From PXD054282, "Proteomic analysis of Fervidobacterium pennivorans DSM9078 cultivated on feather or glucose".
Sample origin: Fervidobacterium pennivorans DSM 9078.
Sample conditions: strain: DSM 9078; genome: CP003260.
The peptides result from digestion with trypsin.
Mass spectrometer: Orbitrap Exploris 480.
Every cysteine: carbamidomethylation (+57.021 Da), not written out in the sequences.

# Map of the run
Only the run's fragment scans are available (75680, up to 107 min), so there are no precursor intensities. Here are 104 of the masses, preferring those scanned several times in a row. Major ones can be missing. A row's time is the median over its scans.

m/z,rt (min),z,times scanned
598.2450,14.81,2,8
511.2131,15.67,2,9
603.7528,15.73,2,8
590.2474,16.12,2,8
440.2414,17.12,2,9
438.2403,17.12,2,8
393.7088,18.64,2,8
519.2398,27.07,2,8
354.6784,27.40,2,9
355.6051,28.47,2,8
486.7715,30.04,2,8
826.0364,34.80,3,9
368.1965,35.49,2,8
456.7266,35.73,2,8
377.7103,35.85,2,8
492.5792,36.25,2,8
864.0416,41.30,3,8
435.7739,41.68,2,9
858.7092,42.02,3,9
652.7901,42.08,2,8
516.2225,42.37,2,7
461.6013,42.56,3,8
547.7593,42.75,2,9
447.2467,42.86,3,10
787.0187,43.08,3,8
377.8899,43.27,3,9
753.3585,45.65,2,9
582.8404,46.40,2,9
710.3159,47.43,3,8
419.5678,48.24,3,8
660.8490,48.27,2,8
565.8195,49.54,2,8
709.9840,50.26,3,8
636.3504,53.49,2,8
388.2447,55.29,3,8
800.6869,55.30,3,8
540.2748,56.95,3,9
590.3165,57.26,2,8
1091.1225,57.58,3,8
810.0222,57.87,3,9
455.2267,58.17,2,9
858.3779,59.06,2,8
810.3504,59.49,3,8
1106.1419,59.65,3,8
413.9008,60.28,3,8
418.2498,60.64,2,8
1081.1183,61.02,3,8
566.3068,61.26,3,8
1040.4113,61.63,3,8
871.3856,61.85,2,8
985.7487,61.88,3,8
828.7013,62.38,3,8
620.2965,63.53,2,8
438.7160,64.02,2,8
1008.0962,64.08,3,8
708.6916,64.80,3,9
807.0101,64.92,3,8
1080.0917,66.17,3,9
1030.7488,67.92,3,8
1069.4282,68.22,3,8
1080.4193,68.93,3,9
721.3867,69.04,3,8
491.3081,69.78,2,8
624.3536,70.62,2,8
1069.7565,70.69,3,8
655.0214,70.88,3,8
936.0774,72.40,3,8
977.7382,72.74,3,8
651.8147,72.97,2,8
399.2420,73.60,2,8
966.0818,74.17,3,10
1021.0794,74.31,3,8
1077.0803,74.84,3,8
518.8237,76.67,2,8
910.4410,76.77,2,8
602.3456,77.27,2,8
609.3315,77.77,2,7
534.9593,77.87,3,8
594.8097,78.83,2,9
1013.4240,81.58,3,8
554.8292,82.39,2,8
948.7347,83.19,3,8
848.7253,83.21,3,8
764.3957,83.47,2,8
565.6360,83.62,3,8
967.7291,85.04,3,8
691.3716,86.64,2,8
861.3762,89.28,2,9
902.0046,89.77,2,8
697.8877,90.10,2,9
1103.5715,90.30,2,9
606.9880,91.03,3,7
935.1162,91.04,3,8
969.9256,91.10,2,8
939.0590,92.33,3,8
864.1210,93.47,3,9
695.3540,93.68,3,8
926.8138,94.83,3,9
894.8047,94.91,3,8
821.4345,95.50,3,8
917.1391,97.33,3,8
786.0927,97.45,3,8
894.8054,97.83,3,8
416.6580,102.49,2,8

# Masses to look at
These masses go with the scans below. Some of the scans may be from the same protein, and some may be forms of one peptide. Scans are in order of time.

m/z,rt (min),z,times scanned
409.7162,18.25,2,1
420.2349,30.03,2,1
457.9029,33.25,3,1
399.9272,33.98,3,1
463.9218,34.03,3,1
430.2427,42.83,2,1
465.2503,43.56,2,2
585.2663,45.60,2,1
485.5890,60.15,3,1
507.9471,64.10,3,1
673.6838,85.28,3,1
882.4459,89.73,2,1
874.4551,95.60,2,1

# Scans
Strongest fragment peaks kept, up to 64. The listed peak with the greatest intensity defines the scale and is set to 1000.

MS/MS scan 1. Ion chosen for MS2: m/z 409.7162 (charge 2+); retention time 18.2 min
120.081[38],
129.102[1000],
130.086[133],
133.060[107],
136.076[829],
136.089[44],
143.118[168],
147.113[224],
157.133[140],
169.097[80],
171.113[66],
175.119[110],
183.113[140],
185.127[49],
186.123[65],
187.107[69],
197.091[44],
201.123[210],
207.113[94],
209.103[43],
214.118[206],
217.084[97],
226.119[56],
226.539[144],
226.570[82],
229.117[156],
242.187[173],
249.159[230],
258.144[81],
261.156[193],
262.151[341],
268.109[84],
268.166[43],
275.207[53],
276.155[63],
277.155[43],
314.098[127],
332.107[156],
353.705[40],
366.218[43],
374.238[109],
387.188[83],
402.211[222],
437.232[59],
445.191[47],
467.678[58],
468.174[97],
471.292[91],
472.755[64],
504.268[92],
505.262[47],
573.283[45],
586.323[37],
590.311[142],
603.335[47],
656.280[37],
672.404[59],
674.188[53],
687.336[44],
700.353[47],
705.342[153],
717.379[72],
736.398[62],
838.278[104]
Matched peaks: [(147.113, "y1"), (374.238, "y3"), (590.311, "y5"), (229.117, "b2"), (445.191, "b4"), (129.102, "y1-H2O"), (130.086, "y1-NH3"), (242.187, "y2-H2O"), (573.283, "y5-NH3"), (201.123, "a2")]
Best candidate: DISENIK [uncertain]; alternatively LDSELKN [outside chance]
Another sequence also explains some of the peaks.

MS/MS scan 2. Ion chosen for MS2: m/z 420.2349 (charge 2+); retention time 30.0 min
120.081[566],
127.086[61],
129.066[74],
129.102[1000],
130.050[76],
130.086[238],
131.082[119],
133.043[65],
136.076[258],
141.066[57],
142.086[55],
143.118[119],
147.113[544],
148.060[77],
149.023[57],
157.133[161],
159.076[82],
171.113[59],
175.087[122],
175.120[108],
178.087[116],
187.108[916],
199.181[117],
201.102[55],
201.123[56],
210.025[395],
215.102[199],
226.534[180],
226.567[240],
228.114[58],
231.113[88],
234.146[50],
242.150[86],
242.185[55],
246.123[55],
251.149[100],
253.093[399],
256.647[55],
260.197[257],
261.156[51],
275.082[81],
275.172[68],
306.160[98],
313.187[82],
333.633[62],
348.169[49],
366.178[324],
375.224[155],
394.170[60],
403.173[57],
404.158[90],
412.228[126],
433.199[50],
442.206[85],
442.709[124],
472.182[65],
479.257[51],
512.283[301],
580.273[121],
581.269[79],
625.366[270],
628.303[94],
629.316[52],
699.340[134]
Matched peaks: [(147.113, "y1"), (260.197, "y2"), (375.224, "y3"), (512.283, "y4"), (256.647, "y4++"), (625.366, "y5"), (313.187, "y5++"), (215.102, "b2"), (580.273, "b5"), (129.102, "y1-H2O"), (130.086, "y1-NH3"), (242.185, "y2-H2O"), (187.108, "a2"), (366.178, "internal IHD")]
Best candidate: DVIHDLK [favoured]

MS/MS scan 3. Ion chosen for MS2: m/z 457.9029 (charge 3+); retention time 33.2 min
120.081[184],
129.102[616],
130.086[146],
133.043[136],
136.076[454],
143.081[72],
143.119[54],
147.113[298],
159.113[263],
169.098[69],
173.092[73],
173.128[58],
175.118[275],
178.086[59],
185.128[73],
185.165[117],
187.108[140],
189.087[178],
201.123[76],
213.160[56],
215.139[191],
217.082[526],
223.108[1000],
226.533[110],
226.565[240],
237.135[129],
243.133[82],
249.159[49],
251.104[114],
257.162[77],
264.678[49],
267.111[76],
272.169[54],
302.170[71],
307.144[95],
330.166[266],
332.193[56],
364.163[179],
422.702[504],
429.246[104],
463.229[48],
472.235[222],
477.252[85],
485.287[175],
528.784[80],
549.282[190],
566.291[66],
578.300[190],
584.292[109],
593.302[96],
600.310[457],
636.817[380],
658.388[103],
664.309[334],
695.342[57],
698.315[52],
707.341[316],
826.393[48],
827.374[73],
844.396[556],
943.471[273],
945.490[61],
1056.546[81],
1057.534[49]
Matched peaks: [(147.113, "y1"), (307.144, "y2"), (364.163, "y3"), (477.252, "y4"), (578.300, "y5"), (707.341, "y6"), (844.396, "y7"), (422.702, "y7++"), (943.471, "y8"), (472.235, "y8++"), (1056.546, "y9"), (528.784, "y9++"), (593.302, "y10++"), (636.817, "y11++"), (187.108, "b2"), (129.102, "y1-H2O"), (130.086, "y1-NH3"), (826.393, "y7-H2O"), (827.374, "y7-NH3"), (463.229, "y8-H2O++"), (584.292, "y10-H2O++"), (169.098, "b2-H2O"), (159.113, "a2"), (330.166, "internal SEI"), (133.043, "imm. C(cam)")]
Best candidate: VSEIVHETLGCK [secure]

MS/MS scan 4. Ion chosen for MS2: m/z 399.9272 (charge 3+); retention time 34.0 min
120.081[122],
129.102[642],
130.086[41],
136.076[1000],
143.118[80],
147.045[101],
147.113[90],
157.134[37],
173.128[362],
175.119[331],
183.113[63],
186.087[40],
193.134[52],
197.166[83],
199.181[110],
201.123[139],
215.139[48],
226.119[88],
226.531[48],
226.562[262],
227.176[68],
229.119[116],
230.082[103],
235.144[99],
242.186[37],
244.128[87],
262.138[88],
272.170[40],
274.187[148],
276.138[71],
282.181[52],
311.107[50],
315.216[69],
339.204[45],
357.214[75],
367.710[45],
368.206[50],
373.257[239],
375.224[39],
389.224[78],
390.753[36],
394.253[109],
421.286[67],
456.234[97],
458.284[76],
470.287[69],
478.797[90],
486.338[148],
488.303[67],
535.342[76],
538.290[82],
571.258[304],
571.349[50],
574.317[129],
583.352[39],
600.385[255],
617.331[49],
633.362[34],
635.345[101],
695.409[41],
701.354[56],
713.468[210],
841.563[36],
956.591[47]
Matched peaks: [(175.119, "y1"), (274.187, "y2"), (373.257, "y3"), (486.338, "y4"), (600.385, "y5"), (713.468, "y6"), (841.563, "y7"), (421.286, "y7++"), (956.591, "y8"), (478.797, "y8++"), (535.342, "y9++"), (242.186, "b2"), (357.214, "b3"), (583.352, "y5-NH3"), (470.287, "y8-NH3++"), (339.204, "b3-H2O"), (695.409, "b6-NH3"), (394.253, "precursor-NH3+++")]
Best candidate: KIDKLNLVVR [secure]

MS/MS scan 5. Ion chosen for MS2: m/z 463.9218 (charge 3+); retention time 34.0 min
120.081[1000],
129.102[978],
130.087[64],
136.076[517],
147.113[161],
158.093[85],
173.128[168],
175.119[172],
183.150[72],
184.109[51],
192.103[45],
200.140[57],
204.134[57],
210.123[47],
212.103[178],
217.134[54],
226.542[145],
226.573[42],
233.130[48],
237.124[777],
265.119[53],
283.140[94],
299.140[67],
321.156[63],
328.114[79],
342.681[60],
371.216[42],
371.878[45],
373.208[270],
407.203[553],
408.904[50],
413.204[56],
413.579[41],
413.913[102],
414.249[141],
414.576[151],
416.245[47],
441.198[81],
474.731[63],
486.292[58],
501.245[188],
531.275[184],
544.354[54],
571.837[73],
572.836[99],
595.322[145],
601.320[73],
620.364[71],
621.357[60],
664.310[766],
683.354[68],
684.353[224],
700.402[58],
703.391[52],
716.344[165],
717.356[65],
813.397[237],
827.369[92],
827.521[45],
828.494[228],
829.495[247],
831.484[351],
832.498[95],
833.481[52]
Matched peaks: [(175.119, "y1"), (474.731, "y7++"), (531.275, "y8++"), (595.322, "y9++"), (158.093, "y1-NH3"), (173.128, "a2")]
Best candidate: SLKLEMEEVRR [probable]

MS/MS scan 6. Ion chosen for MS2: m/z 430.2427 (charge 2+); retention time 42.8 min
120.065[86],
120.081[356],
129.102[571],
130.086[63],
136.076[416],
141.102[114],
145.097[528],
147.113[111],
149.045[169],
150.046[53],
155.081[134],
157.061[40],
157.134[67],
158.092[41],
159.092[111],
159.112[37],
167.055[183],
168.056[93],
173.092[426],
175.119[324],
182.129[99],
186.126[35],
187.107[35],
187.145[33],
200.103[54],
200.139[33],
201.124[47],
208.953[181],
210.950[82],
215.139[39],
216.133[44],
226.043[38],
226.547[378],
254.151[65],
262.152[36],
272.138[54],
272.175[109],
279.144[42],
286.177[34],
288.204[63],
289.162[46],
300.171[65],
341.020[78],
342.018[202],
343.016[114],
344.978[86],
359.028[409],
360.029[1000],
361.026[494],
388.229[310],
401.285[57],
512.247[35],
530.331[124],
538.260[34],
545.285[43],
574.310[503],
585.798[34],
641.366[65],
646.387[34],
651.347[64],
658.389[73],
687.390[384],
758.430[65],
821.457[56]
Matched peaks: [(175.119, "y1"), (289.162, "y2"), (388.229, "y3"), (574.310, "y4"), (687.390, "y5"), (758.430, "y6"), (173.092, "b2"), (286.177, "b3"), (158.092, "y1-NH3"), (272.138, "y2-NH3"), (279.144, "y4-NH3++"), (155.081, "b2-H2O"), (145.097, "a2"), (159.092, "imm. W")]
Best candidate: TALWVNR [secure]

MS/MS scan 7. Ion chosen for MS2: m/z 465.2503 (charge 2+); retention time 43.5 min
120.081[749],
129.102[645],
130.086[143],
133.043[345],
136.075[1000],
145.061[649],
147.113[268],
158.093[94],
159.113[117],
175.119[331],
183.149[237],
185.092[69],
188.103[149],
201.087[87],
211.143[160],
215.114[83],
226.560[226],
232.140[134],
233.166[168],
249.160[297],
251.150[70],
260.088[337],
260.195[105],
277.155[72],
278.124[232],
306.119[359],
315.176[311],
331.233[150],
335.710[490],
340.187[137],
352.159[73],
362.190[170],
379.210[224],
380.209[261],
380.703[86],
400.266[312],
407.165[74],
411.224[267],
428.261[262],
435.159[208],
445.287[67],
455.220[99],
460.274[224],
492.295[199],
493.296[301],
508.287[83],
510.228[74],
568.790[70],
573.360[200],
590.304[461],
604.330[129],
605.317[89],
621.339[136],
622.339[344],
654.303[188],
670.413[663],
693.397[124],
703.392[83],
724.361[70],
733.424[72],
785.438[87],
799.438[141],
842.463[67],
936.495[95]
Matched peaks: [(147.113, "y1"), (260.195, "y2"), (331.233, "y3"), (460.274, "y4"), (573.360, "y5"), (670.413, "y6"), (335.710, "y6++"), (785.438, "y7"), (842.463, "y8"), (145.061, "b2"), (260.088, "b3"), (129.102, "y1-H2O"), (130.086, "y1-NH3"), (340.187, "internal PIE"), (411.224, "internal PIEA")]
Best candidate: SGDPIEALK [secure]

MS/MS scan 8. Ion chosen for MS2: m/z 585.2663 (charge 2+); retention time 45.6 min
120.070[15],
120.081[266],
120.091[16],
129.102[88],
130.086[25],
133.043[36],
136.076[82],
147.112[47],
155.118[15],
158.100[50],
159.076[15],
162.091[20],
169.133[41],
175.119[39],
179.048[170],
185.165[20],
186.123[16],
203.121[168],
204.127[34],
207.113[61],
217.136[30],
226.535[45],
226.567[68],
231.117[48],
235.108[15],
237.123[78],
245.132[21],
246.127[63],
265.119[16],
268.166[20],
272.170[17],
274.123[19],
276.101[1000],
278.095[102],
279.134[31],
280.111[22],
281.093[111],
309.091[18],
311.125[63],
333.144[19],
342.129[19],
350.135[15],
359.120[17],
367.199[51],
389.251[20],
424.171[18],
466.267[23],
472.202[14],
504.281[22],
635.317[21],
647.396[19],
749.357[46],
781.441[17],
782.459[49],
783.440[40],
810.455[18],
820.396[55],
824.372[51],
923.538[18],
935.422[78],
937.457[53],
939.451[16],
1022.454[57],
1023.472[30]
Matched peaks: [(175.119, "y1"), (389.251, "y3"), (504.281, "y4"), (635.317, "y5"), (749.357, "y6"), (820.396, "y7"), (935.422, "y8"), (1022.454, "y9"), (235.108, "b2"), (350.135, "b3"), (207.113, "a2"), (120.081, "imm. F")]
Best candidate: FSDANMDLTR [secure]

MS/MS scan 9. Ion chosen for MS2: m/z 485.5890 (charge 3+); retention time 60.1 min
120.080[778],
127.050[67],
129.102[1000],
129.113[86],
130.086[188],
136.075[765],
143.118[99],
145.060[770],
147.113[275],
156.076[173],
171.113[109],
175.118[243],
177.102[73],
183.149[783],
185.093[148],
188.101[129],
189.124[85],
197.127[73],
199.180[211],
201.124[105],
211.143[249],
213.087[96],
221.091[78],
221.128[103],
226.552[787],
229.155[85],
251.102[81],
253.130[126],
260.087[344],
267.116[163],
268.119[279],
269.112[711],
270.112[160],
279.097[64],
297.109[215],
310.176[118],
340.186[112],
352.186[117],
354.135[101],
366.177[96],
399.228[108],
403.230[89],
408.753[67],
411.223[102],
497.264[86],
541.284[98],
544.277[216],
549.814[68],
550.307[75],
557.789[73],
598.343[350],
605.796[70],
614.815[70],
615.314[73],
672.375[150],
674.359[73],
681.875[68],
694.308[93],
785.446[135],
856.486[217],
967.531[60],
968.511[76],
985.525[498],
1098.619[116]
Relative to scan 7, this peptide measures about 525.26 Da heavier. Recurring here: that scan's b2, b3 and y1. Moved by the same mass, divided by the ion's charge: scan 7's y2 to 785.446 (y6 here), y3 to 856.486 (y7 here), y4 to 985.525 (y8 here), y5 to 1098.619 (y9 here), y6++ to 598.343 (y10++ here).
Matched peaks: [(147.113, "y1"), (310.176, "y2"), (544.277, "y4"), (672.375, "y5"), (785.446, "y6"), (856.486, "y7"), (985.525, "y8"), (1098.619, "y9"), (549.814, "y9++"), (598.343, "y10++"), (399.228, "y10+++"), (145.060, "b2"), (260.087, "b3"), (129.102, "y1-H2O"), (130.086, "y1-NH3"), (967.531, "y8-H2O"), (968.511, "y8-NH3"), (127.050, "b2-H2O"), (340.186, "internal PIE"), (411.223, "internal PIEA"), (136.075, "imm. Y")]
Best candidate: SGDPIEALKYAYK [secure]

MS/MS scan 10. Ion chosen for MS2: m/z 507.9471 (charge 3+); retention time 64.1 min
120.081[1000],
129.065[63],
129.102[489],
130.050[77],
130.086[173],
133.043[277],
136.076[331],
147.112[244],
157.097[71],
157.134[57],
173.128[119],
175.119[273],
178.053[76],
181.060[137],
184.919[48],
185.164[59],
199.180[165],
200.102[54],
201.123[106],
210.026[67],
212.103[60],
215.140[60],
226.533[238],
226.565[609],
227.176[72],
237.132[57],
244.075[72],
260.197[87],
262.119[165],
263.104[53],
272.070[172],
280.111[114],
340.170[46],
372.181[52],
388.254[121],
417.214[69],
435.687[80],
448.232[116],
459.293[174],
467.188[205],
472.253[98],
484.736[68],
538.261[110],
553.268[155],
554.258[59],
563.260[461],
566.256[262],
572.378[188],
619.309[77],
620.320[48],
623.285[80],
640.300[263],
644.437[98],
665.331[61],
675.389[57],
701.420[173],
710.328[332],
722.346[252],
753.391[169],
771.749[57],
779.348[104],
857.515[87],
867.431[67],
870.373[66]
Matched peaks: [(147.112, "y1"), (260.197, "y2"), (388.254, "y4"), (459.293, "y5"), (572.378, "y6"), (701.420, "y7"), (857.515, "y9"), (237.132, "b2"), (467.188, "b4"), (566.256, "b5"), (665.331, "b6"), (722.346, "b7"), (129.102, "y1-H2O"), (130.086, "y1-NH3"), (538.261, "a5"), (200.102, "internal AGA")]
Best candidate: VHDDVVGVELAGALK [secure]

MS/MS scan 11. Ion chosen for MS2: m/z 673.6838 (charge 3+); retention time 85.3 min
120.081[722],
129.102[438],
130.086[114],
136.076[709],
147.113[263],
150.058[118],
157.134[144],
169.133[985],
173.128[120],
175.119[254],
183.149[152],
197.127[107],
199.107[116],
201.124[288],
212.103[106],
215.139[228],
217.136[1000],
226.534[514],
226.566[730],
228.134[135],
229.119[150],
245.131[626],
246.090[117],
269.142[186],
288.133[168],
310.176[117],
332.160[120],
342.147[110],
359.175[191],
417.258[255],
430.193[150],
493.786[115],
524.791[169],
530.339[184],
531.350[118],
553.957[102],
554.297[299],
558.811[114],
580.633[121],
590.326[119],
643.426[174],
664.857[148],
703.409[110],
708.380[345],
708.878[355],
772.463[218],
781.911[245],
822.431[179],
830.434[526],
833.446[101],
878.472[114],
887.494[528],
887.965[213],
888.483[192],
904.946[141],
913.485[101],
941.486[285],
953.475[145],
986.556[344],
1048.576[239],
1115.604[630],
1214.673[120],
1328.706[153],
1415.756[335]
Matched peaks: [(175.119, "y1"), (417.258, "y3"), (530.339, "y4"), (643.426, "y5"), (772.463, "y6"), (887.494, "y7"), (986.556, "y8"), (493.786, "y8++"), (1115.604, "y9"), (1214.673, "y10"), (1328.706, "y11"), (664.857, "y11++"), (1415.756, "y12"), (708.380, "y12++"), (781.911, "y13++"), (830.434, "y14++"), (553.957, "y14+++"), (245.131, "b2"), (359.175, "b3"), (342.147, "b3-NH3"), (217.136, "a2"), (201.124, "internal VE-CO"), (212.103, "internal NP"), (229.119, "internal VE"), (246.090, "internal MN"), (332.160, "internal PFS"), (430.193, "internal SNVE"), (120.081, "imm. F"), (708.878, "y12++ M+1")]
Best candidate: LMNPFSNVEVDEIIKNR selected as M+1 [secure]

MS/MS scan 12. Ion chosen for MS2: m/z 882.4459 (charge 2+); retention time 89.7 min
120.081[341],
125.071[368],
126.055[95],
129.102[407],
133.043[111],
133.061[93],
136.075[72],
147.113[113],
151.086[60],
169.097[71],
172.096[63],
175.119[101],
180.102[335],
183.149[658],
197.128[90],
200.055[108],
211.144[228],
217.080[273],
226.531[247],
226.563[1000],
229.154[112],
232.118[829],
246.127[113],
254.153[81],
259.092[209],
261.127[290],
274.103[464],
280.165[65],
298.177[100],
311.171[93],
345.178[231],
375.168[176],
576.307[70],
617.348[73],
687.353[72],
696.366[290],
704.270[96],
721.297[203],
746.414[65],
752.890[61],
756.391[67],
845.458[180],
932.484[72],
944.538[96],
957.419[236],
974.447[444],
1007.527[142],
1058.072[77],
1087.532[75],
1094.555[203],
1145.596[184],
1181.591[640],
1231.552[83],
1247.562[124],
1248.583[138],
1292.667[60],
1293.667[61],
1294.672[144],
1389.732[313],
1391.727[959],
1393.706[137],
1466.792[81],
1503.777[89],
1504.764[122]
Matched peaks: [(147.113, "y1"), (617.348, "y5"), (845.458, "y7"), (944.538, "y8"), (1145.596, "y10"), (1292.667, "y11"), (1389.732, "y12"), (1503.777, "y13"), (261.127, "b2"), (375.168, "b3"), (129.102, "y1-H2O"), (197.128, "b2-CH4SO"), (311.171, "b3-CH4SO"), (120.081, "imm. F"), (1293.667, "y11 M+1")]
Best candidate: LM(+15.99)NPFSNVEVDEIIK [probable]

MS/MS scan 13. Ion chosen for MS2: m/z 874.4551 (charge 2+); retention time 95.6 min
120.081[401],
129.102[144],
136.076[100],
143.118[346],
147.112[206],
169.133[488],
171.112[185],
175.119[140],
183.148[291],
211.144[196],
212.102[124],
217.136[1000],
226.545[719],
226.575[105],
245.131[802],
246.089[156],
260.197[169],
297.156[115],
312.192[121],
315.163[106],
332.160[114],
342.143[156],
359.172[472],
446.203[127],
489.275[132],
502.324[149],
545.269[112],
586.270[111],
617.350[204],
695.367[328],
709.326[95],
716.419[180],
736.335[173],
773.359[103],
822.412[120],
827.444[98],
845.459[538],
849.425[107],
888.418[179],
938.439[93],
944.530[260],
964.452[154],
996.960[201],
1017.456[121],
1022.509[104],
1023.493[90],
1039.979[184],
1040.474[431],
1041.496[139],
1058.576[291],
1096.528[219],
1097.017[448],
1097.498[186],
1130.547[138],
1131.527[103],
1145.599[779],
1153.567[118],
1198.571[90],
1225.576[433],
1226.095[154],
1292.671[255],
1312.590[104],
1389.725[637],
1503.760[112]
Against scan 12, this peptide measures about 15.98 Da lighter. The peaks in common include scan 12's y1, y5, y7, y8, y10, y11, y12 and y13.
Matched peaks: [(147.112, "y1"), (260.197, "y2"), (502.324, "y4"), (617.350, "y5"), (716.419, "y6"), (845.459, "y7"), (944.530, "y8"), (1058.576, "y9"), (1145.599, "y10"), (1292.671, "y11"), (1389.725, "y12"), (695.367, "y12++"), (1503.760, "y13"), (245.131, "b2"), (359.172, "b3"), (129.102, "y1-H2O"), (827.444, "y7-H2O"), (342.143, "b3-NH3"), (586.270, "b5-NH3"), (217.136, "a2"), (212.102, "internal NP"), (246.089, "internal MN"), (332.160, "internal PFS"), (446.203, "internal NPFS"), (545.269, "internal PFSNV"), (120.081, "imm. F")]
Best candidate: LMNPFSNVEVDEIIK [probable]

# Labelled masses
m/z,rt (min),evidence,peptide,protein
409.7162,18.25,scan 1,DISENIK (only a guess),-
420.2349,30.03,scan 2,DVIHDLK (uncertain),"Uncharacterized protein (H9UA22), if the peptide is right"
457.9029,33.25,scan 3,VSEIVHETLGCK,gpsA
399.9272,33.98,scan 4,KIDKLNLVVR,"ABC-type multidrug transport system, ATPase and permease component (H9UAI7)"
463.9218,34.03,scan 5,SLKLEMEEVRR,gpsA
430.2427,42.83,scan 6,TALWVNR,"ABC-type multidrug transport system, ATPase and permease component (H9UAI7)"
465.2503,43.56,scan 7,SGDPIEALK,Uncharacterized protein (H9UA22)
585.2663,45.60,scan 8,FSDANMDLTR,"ABC-type multidrug transport system, ATPase and permease component (H9UAI7)"
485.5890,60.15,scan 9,SGDPIEALKYAYK,Uncharacterized protein (H9UA22)
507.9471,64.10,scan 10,VHDDVVGVELAGALK,gpsA
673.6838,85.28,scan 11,LMNPFSNVEVDEIIKNR selected as M+1,Uncharacterized protein (H9UA22)
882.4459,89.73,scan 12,LM(+15.99)NPFSNVEVDEIIK,Uncharacterized protein (H9UA22)
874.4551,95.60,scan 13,LMNPFSNVEVDEIIK,Uncharacterized protein (H9UA22)

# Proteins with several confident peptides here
- Scans 3, 5 and 10: 3 peptides of Glycerol-3-phosphate dehydrogenase [NAD(P)+] (gpsA, H9UCW9). These scans cover residues 108-119, 163-177 and 312-322 of its 331 residues.
- Scans 4, 6 and 8: 3 peptides of ABC-type multidrug transport system, ATPase and permease component (Ferpe_0390, H9UAI7). These scans cover residues 186-195 and 217-233 of its 583 residues.
- Scans 7, 9, 11, 12 and 13: 4 peptides of Uncharacterized protein (Ferpe_0214, H9UA22). These scans cover residues 151-180 of its 195 residues. Scan 2 may belong here too.